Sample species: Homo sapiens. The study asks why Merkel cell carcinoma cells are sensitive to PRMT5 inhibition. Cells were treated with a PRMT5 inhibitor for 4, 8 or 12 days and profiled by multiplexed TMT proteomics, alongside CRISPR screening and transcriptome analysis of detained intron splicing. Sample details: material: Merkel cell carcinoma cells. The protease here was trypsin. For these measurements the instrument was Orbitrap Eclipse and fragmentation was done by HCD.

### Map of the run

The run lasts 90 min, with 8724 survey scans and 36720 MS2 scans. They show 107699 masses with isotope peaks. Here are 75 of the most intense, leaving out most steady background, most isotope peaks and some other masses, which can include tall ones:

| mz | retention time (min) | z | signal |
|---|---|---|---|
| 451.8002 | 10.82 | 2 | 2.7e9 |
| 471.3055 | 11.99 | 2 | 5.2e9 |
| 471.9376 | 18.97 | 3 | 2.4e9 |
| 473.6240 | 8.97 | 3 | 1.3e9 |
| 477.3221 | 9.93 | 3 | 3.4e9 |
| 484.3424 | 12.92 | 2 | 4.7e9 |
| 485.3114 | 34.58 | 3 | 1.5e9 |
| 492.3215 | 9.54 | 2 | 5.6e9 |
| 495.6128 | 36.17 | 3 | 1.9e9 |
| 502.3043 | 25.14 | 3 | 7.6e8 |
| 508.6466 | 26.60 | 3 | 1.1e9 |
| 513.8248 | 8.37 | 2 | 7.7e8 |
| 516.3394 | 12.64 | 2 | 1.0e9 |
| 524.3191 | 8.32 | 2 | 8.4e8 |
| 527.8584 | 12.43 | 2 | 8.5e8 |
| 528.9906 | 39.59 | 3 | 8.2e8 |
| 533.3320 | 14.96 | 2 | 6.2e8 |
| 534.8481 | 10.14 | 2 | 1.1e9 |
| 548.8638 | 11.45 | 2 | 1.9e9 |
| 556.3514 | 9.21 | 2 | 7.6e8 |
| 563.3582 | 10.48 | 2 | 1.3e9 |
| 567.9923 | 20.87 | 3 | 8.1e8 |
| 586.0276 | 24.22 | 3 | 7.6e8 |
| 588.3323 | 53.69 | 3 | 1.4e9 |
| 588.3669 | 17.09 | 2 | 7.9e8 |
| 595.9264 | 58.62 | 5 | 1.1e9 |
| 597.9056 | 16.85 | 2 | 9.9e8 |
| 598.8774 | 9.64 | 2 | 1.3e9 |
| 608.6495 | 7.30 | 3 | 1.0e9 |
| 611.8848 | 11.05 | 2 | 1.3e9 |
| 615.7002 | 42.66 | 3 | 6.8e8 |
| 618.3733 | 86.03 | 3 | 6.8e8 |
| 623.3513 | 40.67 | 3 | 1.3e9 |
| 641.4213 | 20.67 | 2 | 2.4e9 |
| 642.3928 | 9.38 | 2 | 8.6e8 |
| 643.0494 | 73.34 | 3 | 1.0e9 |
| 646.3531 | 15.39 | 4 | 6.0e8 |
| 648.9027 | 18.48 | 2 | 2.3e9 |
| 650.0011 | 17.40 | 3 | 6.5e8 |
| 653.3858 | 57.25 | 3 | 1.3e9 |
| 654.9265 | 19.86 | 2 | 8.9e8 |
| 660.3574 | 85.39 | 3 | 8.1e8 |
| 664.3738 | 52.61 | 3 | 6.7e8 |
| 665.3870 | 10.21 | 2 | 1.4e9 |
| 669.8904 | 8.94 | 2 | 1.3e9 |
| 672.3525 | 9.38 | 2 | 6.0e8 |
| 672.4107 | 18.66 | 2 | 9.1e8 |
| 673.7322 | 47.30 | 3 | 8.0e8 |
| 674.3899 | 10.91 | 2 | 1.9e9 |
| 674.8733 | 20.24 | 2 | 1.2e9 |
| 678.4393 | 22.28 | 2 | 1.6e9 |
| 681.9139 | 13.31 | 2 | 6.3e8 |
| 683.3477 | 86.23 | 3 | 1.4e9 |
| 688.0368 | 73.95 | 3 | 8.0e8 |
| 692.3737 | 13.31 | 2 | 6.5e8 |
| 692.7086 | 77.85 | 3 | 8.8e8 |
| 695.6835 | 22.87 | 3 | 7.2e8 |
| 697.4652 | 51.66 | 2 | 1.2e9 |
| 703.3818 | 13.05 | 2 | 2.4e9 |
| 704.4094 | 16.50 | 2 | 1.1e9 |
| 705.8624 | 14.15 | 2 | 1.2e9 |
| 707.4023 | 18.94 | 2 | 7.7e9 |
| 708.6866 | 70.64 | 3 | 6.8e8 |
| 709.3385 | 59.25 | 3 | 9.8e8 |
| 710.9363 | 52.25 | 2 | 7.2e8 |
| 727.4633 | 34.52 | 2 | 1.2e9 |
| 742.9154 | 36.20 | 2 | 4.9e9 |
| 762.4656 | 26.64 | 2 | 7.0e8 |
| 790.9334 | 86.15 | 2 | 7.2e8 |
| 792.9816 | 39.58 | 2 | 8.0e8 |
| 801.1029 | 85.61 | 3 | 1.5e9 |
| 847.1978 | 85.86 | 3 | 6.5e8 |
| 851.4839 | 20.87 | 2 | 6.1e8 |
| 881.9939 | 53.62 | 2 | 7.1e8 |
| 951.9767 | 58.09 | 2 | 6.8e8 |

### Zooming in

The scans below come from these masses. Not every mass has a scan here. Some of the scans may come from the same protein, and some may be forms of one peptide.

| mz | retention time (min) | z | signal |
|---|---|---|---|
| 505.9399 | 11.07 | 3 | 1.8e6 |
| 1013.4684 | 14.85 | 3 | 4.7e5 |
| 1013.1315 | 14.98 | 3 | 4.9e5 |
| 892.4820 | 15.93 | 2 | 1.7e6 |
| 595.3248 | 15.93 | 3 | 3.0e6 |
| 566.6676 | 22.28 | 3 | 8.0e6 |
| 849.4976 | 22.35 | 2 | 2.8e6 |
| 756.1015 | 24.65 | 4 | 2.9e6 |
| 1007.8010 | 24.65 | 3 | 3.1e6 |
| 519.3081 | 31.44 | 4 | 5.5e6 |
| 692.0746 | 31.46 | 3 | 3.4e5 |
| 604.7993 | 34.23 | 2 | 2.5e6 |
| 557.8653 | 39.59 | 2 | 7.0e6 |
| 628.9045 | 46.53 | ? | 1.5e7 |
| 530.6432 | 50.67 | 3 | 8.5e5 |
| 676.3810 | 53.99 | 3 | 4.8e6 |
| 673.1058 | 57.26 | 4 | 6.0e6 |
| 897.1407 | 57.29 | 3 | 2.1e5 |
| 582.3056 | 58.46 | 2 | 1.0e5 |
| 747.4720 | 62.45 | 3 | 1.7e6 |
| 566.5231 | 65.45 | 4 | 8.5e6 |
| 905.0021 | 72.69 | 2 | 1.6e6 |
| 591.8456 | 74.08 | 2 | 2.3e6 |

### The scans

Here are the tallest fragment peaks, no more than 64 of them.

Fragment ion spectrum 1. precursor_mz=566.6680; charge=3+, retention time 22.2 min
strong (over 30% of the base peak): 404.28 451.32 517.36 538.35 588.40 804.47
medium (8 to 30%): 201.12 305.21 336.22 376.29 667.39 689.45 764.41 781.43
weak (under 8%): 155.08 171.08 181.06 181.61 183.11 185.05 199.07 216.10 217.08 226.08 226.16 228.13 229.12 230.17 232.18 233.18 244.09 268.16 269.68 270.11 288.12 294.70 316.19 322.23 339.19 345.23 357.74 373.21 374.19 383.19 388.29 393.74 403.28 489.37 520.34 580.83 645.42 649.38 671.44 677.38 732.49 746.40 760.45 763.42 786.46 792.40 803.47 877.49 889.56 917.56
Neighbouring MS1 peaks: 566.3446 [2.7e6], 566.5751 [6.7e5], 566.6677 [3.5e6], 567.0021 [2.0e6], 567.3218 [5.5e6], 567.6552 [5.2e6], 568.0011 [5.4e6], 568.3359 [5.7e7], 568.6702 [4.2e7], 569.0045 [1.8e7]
Call: [TMTpro]-VIATDINESK[TMTpro] (0.99)
Fragment matches: y1 at 451.32, y1 2+ at 226.16, y2 at 538.35, y2 2+ at 269.68, y3 at 667.39, y4 at 781.43, b1 at 404.28, b2 at 517.36, b3 at 588.40, b4 at 689.45, b5 at 804.47, b6 at 917.56, y2-H2O at 520.34, y3-H2O at 649.38, y4-H2O at 763.42, y4-NH3 at 764.41, y5-NH3 at 877.49, b4-H2O at 671.44, b5-H2O at 786.46, a1 at 376.29, a2 at 489.37, a6 at 889.56, TD-H2O internal at 199.07, DI-CO internal at 201.12, NE-CO internal at 216.10, TD internal at 217.08, NE-H2O internal at 226.08, IN internal at 228.13, DI internal at 229.12, NE internal at 244.09, ATD-H2O internal at 270.11, ATD internal at 288.12, tag ion at 305.21

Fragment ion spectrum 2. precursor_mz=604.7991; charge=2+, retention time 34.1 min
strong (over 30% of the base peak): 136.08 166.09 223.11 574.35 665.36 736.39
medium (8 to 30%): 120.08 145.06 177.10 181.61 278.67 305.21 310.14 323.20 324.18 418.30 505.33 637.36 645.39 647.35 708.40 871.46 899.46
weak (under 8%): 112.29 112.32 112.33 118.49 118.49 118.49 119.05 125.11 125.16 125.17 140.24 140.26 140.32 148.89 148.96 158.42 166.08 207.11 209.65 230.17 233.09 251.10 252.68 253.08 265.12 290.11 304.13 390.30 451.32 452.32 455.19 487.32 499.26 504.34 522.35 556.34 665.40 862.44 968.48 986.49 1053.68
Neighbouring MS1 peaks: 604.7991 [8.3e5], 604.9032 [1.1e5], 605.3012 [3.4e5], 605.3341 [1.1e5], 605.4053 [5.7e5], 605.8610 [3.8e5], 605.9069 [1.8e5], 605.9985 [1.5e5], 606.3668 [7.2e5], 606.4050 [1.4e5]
Call: [TMTpro]-LSC[Carbamidomethyl]AYSGF (0.99)
Fragment matches: y1 at 166.09, y2 at 223.11, y3 at 310.14, b1 at 418.30, b2 at 505.33, b3 at 665.36, b4 at 736.39, b5 at 899.46, b6 at 986.49, y4-H2O at 455.19, b2-H2O at 487.32, b3-H2O at 647.35, b6-H2O at 968.48, a1 at 390.30, a3 at 637.36, a4 at 708.40, a5 at 871.46, SG internal at 145.06, YS-H2O internal at 233.09, YS internal at 251.10, imm F at 120.08, imm Y at 136.08, tag ion at 305.21

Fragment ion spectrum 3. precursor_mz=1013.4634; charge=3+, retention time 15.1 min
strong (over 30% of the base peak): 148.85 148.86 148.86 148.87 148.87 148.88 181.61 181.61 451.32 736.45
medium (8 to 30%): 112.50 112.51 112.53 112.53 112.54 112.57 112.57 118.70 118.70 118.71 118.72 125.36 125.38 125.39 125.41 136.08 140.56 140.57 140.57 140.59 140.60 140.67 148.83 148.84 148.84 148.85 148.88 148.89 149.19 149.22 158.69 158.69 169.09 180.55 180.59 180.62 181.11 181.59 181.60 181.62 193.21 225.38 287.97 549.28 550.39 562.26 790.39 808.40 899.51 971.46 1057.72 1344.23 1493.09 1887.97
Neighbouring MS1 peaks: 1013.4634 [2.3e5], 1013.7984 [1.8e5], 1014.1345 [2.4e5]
Call: [TMTpro]-EDTGTYTC[Carbamidomethyl]M[Oxidation]VSEEGGNSYGEVK[TMTpro] as its M+1 isotope (0.70); alternatively [TMTpro]-EDTGTYTC[Carbamidomethyl]M[Oxidation]VSEEGGN[Deamidated]SYGEVK[TMTpro] (0.20)
Fragment matches (first sequence): y1 at 451.32, y2 at 550.39, y4 at 736.45, y5 at 899.51, b2 at 549.28, b5 at 808.40, b6 at 971.46, b5-H2O at 790.39, imm Y at 136.08

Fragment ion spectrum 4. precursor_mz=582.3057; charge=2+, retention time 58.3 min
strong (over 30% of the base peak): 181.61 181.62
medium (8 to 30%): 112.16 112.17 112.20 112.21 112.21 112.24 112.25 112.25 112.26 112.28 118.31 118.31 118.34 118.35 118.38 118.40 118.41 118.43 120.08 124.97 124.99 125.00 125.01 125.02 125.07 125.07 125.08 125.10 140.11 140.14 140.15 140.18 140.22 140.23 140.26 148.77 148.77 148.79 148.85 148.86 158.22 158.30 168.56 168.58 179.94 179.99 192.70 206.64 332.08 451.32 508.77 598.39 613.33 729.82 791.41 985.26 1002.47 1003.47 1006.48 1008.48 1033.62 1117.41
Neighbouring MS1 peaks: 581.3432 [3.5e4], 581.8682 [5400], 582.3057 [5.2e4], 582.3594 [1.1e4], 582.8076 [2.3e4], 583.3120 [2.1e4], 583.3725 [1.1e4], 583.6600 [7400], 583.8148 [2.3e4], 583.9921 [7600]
Call: none found

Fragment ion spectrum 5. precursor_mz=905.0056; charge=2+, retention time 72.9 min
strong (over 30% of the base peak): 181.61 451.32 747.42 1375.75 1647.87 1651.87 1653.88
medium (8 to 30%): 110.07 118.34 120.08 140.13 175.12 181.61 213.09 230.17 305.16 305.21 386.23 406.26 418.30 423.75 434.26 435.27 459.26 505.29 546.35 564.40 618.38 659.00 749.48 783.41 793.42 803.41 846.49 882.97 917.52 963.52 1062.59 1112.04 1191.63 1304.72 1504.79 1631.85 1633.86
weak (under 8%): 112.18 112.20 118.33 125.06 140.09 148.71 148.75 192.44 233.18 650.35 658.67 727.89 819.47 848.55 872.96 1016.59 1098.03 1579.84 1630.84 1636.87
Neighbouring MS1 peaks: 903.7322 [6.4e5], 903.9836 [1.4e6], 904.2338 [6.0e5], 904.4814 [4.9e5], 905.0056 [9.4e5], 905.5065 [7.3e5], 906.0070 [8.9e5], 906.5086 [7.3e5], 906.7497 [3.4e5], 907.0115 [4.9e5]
Call: [TMTpro]-EALEVAVAGTELFR (0.99)
Fragment matches: y1 at 175.12, y3 at 435.27, y7 at 793.42, y9 at 963.52, y10 at 1062.59, y11 at 1191.63, y12 at 1304.72, y13 at 1375.75, b1 at 434.26, b2 at 505.29, b3 at 618.38, b4 at 747.42, b5 at 846.49, b6 at 917.52, b7 at 1016.59, y2-NH3 at 305.16, a1 at 406.26, imm F at 120.08, tag ion at 305.21

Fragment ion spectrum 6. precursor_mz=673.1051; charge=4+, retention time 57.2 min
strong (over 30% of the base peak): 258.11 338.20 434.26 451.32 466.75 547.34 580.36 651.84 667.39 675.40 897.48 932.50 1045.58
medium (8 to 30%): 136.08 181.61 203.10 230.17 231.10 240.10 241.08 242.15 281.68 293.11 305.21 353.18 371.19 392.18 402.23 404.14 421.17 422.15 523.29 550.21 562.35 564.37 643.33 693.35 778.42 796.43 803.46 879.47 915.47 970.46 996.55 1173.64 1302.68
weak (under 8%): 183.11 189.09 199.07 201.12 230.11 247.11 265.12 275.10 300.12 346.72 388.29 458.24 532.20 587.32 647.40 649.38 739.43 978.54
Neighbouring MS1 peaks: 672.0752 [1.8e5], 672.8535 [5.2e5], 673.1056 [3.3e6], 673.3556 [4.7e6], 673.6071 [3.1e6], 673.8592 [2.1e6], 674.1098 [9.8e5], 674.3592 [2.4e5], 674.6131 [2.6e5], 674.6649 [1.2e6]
Call: [TMTpro]-ELQQELQEYEVVTESEK[TMTpro] (0.99)
Fragment matches: y1 at 451.32, y2 at 580.36, y3 at 667.39, y4 at 796.43, y5 at 897.48, y6 at 996.55, b1 at 434.26, b2 at 547.34, b3 at 675.40, b4 at 803.46, b5 at 932.50, b6 at 1045.58, b7 at 1173.64, b8 at 1302.68, y2-H2O at 562.35, y2-H2O 2+ at 281.68, y3-H2O at 649.38, y4-H2O at 778.42, y6-H2O at 978.54, b5-NH3 at 915.47, a3 at 647.40, VT-H2O internal at 183.11, VT internal at 201.12, TE-CO internal at 203.10, QE-CO internal at 230.11, TE internal at 231.10, QE-H2O internal at 240.10, LQ internal at 242.15, QE internal at 258.11, EY-CO internal at 265.12, EY-H2O internal at 275.10, EY internal at 293.11, QEL-H2O internal at 353.18, QEL internal at 371.19, YEV internal at 392.18, EYE-H2O internal at 404.14, QEY internal at 421.17, EYE internal at 422.15, QEYE internal at 550.21, imm Y at 136.08, tag ion at 305.21

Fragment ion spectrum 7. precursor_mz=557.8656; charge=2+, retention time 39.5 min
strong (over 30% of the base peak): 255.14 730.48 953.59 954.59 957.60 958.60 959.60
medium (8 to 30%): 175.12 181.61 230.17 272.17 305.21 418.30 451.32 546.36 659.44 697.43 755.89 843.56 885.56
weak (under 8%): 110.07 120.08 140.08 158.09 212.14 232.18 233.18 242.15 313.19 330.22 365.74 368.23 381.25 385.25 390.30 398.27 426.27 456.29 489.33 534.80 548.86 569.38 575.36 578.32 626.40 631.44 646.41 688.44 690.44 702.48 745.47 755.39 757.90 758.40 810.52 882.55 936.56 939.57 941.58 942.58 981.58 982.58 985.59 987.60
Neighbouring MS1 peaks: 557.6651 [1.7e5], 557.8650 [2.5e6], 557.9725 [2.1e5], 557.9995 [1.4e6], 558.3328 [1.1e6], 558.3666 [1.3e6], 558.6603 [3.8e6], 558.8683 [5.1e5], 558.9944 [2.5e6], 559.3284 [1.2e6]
Call: [TMTpro]-LAGLALPR (0.99)
Fragment matches: y1 at 175.12, y2 at 272.17, y3 at 385.25, y4 at 456.29, y5 at 569.38, y6 at 626.40, y7 at 697.43, b1 at 418.30, b2 at 489.33, b3 at 546.36, b4 at 659.44, b5 at 730.48, b6 at 843.56, y1-NH3 at 158.09, y2-NH3 at 255.14, y3-NH3 at 368.23, a1 at 390.30, a4 at 631.44, a5 at 702.48, precursor-H2O 2+ at 548.86, AGL internal at 242.15, AGLA internal at 313.19, tag ion at 305.21

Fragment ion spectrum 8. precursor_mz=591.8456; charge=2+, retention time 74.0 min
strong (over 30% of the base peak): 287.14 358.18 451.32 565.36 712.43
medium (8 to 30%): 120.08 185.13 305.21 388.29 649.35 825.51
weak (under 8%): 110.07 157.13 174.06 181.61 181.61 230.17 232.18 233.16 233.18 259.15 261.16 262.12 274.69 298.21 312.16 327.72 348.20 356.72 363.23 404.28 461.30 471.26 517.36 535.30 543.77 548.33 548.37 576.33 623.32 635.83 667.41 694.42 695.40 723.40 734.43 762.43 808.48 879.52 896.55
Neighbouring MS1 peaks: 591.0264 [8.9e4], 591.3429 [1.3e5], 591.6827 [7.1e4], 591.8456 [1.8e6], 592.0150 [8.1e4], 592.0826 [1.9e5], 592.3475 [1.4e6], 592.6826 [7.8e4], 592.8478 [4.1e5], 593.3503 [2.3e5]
Call: [Acetyl]-MIALFNK[TMTpro] (0.99)
Fragment matches: y1 at 451.32, y2 at 565.36, y3 at 712.43, y4 at 825.51, y5 at 896.55, b1 at 174.06, b2 at 287.14, b3 at 358.18, b4 at 471.26, y2-NH3 at 548.33, y3-H2O at 694.42, y3-NH3 at 695.40, y4-NH3 at 808.48, y5-NH3 at 879.52, a2 at 259.15, IA-CO internal at 157.13, IA internal at 185.13, LF-CO internal at 233.16, LF internal at 261.16, FN internal at 262.12, IAL internal at 298.21, imm F at 120.08, tag ion at 305.21

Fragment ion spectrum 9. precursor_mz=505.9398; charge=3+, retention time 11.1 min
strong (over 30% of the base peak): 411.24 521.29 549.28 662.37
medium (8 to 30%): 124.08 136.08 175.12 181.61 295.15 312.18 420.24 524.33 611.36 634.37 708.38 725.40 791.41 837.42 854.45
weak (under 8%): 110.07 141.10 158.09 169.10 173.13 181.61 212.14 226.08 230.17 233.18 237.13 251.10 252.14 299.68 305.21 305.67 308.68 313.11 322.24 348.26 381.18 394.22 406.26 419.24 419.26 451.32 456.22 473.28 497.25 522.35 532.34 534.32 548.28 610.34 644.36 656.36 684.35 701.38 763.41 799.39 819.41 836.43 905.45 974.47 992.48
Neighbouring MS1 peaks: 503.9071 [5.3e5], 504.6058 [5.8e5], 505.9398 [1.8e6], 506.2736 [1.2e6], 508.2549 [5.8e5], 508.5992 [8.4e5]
Call: [TMTpro]-DEIENSIVHR (0.99)
Fragment matches: y1 at 175.12, y2 at 312.18, y3 at 411.24, y4 at 524.33, y5 at 611.36, y6 at 725.40, y7 at 854.45, b1 at 420.24, b2 at 549.28, b3 at 662.37, b4 at 791.41, b5 at 905.45, b6 at 992.48, y1-NH3 at 158.09, y2-NH3 at 295.15, y3-NH3 at 394.22, y6-NH3 at 708.38, y7-H2O at 836.43, y7-NH3 at 837.42, b3-H2O at 644.36, b6-H2O at 974.47, a2 at 521.29, a3 at 634.37, a4 at 763.41, VH internal at 237.13, imm H at 110.07, tag ion at 305.21

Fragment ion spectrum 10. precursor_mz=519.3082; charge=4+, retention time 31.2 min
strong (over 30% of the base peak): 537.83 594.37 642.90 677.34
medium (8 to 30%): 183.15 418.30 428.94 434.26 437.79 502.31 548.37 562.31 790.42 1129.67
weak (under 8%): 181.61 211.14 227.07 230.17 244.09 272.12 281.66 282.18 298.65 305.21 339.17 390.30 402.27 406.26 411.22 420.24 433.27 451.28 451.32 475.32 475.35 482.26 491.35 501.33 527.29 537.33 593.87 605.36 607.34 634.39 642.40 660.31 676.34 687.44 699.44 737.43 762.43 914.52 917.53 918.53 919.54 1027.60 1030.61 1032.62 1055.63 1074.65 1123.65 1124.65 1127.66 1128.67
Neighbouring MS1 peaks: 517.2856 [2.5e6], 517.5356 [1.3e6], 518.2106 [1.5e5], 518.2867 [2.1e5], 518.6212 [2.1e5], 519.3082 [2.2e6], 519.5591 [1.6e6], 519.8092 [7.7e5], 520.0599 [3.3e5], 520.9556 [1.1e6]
Call: [TMTpro]-EQDLPLAEAVRPK[TMTpro] (0.99)
Fragment matches: y1 at 451.32, y2 at 548.37, y4 2+ at 402.27, y5 2+ at 437.79, y6 2+ at 502.31, y7 at 1074.65, y7 2+ at 537.83, y8 2+ at 594.37, y9 2+ at 642.90, y9 3+ at 428.94, y10 2+ at 699.44, b1 at 434.26, b2 at 562.31, b3 at 677.34, b4 at 790.42, y3-NH3 at 687.44, y9-NH3 2+ at 634.39, b3-NH3 at 660.31, a1 at 406.26, a4 at 762.43, LP-CO internal at 183.15, LP internal at 211.14, QD internal at 244.09, AEA internal at 272.12, PLA internal at 282.18, PLAE internal at 411.22, PLAEA internal at 482.26, tag ion at 305.21

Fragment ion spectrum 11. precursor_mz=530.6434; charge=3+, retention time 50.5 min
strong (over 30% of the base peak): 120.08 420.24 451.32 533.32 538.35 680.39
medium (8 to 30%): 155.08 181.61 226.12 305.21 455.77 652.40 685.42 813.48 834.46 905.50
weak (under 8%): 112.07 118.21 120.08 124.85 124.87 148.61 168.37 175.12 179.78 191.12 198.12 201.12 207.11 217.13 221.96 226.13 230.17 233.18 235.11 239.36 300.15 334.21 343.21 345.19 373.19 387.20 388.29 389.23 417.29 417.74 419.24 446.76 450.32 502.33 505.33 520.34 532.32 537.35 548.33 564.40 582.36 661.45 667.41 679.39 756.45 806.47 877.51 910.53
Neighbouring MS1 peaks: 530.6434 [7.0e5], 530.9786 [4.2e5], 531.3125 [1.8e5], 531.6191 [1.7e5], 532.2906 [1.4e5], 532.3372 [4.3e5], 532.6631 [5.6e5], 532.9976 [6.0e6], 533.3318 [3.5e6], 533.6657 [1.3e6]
Call: [TMTpro]-DLFPGAFSK[TMTpro] (0.99)
Fragment matches: y1 at 451.32, y2 at 538.35, y3 at 685.42, y3 2+ at 343.21, y4 at 756.45, y5 at 813.48, y6 at 910.53, y6 2+ at 455.77, b1 at 420.24, b2 at 533.32, b3 at 680.39, b5 at 834.46, b6 at 905.50, y2-H2O at 520.34, y3-H2O at 667.41, y3-H2O 2+ at 334.21, y6-H2O 2+ at 446.76, a2 at 505.33, a3 at 652.40, a5 at 806.47, a6 at 877.51, PG internal at 155.08, FS-CO internal at 207.11, PGA internal at 226.12, FS internal at 235.11, FPGA internal at 373.19, imm F at 120.08, tag ion at 305.21

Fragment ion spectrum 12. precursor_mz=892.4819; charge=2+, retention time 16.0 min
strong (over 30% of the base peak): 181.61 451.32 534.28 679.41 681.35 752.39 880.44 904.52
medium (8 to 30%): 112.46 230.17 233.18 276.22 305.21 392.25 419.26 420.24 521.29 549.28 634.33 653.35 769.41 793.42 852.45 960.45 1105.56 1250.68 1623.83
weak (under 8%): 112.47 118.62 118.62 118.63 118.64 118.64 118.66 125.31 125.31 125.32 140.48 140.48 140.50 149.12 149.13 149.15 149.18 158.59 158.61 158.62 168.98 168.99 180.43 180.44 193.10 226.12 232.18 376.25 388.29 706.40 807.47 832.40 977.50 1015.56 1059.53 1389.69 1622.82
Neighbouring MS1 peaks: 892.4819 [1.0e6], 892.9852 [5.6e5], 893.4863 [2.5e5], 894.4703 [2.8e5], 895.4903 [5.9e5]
Call: [TMTpro]-NDFAQPQPMK[TMTpro] (0.99)
Fragment matches: y1 at 451.32, y3 at 679.41, y4 at 807.47, y5 at 904.52, y8 at 1250.68, b1 at 419.26, b2 at 534.28, b3 at 681.35, b4 at 752.39, b5 at 880.44, b6 at 977.50, b7 at 1105.56, y6-NH3 at 1015.56, a3 at 653.35, a5 at 852.45, QP internal at 226.12, tag ion at 305.21

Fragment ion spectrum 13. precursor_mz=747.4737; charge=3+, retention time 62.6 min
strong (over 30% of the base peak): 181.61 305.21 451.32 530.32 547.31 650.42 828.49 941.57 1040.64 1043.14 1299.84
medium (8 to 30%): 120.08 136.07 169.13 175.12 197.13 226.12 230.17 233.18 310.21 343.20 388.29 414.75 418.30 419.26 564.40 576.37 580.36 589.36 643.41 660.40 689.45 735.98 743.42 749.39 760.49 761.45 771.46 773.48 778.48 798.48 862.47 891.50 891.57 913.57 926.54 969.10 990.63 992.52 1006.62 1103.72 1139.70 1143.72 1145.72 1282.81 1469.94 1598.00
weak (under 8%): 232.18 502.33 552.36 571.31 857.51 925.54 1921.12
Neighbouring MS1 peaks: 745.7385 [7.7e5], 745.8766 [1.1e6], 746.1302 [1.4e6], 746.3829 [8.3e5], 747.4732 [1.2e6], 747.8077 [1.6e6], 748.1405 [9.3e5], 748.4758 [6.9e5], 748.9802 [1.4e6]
Call: [TMTpro]-PQLQGIPVLVLGNK[TMTpro]R (0.99)
Fragment matches: y1 at 175.12, y4 at 778.48, y5 at 891.57, y6 at 990.63, y7 at 1103.72, y7 2+ at 552.36, y9 at 1299.84, y9 2+ at 650.42, y11 at 1469.94, y12 at 1598.00, b2 at 530.32, b3 at 643.41, b4 at 771.46, b5 at 828.49, b6 at 941.57, y4-NH3 at 761.45, y9-NH3 at 1282.81, a2 at 502.33, a6 at 913.57, IPV internal at 310.21, tag ion at 305.21

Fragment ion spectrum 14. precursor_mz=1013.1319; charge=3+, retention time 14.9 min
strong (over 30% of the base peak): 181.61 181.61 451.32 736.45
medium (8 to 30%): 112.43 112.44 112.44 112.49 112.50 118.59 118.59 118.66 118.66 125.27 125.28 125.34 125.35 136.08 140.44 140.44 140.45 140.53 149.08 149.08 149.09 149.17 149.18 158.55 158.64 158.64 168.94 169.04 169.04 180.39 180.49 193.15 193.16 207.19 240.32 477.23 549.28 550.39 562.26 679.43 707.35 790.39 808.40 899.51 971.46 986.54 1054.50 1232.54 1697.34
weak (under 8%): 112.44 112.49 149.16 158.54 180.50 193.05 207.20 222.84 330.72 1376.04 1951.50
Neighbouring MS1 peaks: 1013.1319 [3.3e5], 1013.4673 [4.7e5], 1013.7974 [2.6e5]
Call: [TMTpro]-EDTGTYTC[Carbamidomethyl]M[Oxidation]VSEEGGNSYGEVK[TMTpro] (0.99)
Fragment matches: y1 at 451.32, y2 at 550.39, y3 at 679.43, y4 at 736.45, y5 at 899.51, y6 at 986.54, b2 at 549.28, b4 at 707.35, b5 at 808.40, b6 at 971.46, b8 at 1232.54, b5-H2O at 790.39, b7-H2O at 1054.50, imm Y at 136.08

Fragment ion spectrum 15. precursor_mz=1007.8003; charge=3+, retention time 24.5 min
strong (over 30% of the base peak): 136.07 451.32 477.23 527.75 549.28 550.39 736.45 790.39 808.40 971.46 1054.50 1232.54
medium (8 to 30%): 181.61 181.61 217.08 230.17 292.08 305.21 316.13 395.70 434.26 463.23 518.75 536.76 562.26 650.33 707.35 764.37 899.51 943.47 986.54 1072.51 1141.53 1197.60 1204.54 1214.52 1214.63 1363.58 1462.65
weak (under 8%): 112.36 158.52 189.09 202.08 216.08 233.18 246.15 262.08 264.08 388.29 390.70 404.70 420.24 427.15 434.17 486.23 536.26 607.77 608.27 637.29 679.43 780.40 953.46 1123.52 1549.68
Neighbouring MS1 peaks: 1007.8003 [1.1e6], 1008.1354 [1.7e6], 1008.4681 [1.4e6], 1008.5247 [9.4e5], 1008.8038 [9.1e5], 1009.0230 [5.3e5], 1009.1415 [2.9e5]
Compared with scan 14, this peptide measures about 15.99 Da lighter. Shared peaks include that scan's b6, b8, y1, y2, y3, y4, y5 and y6.
Call: [TMTpro]-EDTGTYTC[Carbamidomethyl]MVSEEGGNSYGEVK[TMTpro] (0.99)
Fragment matches: y1 at 451.32, y2 at 550.39, y3 at 679.43, y4 at 736.45, y5 at 899.51, y6 at 986.54, y9 at 1214.63, b1 at 434.26, b2 at 549.28, b3 at 650.33, b4 at 707.35, b5 at 808.40, b6 at 971.46, b7 at 1072.51, b8 at 1232.54, b9 at 1363.58, b10 at 1462.65, b11 at 1549.68, y9-NH3 at 1197.60, b5-H2O at 790.39, b6-H2O at 953.46, b7-H2O at 1054.50, b8-H2O at 1214.52, a5 at 780.40, a6 at 943.47, a8 at 1204.54, DT-CO internal at 189.09, NS internal at 202.08, DT internal at 217.08, TC[Carbamidomethyl] internal at 262.08, C[Carbamidomethyl]M-CO internal at 264.08, C[Carbamidomethyl]M internal at 292.08, GGNS internal at 316.13, imm Y at 136.07, tag ion at 305.21

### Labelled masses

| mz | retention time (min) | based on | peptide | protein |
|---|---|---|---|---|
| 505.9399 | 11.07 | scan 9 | [TMTpro]-DEIENSIVHR | UTP6 |
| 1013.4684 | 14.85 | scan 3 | [TMTpro]-EDTGTYTC[Carbamidomethyl]M[Oxidation]VSEEGGNSYGEVK[TMTpro] as its M+1 isotope (uncertain) | F11R |
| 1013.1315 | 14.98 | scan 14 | [TMTpro]-EDTGTYTC[Carbamidomethyl]M[Oxidation]VSEEGGNSYGEVK[TMTpro] | F11R |
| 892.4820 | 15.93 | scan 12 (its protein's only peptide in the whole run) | [TMTpro]-NDFAQPQPMK[TMTpro] | NETO2 (rests on one peptide) |
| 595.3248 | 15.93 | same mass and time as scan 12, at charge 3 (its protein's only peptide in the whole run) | [TMTpro]-NDFAQPQPMK[TMTpro] | NETO2 (rests on one peptide) |
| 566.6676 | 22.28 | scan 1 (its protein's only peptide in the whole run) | [TMTpro]-VIATDINESK[TMTpro] | BDH2 (rests on one peptide) |
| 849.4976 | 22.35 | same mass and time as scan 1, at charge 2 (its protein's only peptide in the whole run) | [TMTpro]-VIATDINESK[TMTpro] | BDH2 (rests on one peptide) |
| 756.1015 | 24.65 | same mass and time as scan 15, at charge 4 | [TMTpro]-EDTGTYTC[Carbamidomethyl]MVSEEGGNSYGEVK[TMTpro] | F11R |
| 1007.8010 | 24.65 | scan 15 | [TMTpro]-EDTGTYTC[Carbamidomethyl]MVSEEGGNSYGEVK[TMTpro] | F11R |
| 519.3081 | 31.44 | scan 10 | [TMTpro]-EQDLPLAEAVRPK[TMTpro] | SYAP1 |
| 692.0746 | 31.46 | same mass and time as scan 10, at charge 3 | [TMTpro]-EQDLPLAEAVRPK[TMTpro] | SYAP1 |
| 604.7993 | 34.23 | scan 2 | [TMTpro]-LSC[Carbamidomethyl]AYSGF | F11R |
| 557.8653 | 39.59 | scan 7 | [TMTpro]-LAGLALPR | DUSP23 |
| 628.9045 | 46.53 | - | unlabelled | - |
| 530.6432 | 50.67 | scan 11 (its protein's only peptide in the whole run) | [TMTpro]-DLFPGAFSK[TMTpro] | PIGO (rests on one peptide) |
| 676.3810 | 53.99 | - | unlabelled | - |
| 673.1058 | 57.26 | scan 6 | [TMTpro]-ELQQELQEYEVVTESEK[TMTpro] | SYAP1 |
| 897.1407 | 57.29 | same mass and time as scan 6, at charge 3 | [TMTpro]-ELQQELQEYEVVTESEK[TMTpro] | SYAP1 |
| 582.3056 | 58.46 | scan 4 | unlabelled | - |
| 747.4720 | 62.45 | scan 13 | [TMTpro]-PQLQGIPVLVLGNK[TMTpro]R | ARL8A (or a close relative) |
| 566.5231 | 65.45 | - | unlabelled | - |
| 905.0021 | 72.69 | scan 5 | [TMTpro]-EALEVAVAGTELFR | UTP6 |
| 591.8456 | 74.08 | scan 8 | [Acetyl]-MIALFNK[TMTpro] | ARL8A |

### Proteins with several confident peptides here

- Scans 2, 3, 14 and 15: 2 peptides of Junctional adhesion molecule A (F11R, Q9Y624). These scans cover residues 48-55 and 102-123 of its 299 residues.
- Scans 5 and 9: 2 peptides of U3 small nucleolar RNA-associated protein 6 homolog (UTP6, Q9NYH9). These scans cover residues 82-91 and 387-400 of its 597 residues.
- Scans 6 and 10: 2 peptides of Synapse-associated protein 1 (SYAP1, Q96A49). These scans cover residues 235-247 and 319-335 of its 352 residues.
- Scans 8 and 13: 2 peptides of ADP-ribosylation factor-like protein 8A (ARL8A, Q96BM9). These scans cover residues 1-7 and 118-132 of its 186 residues. 1 of the peptides could also come from a close relative.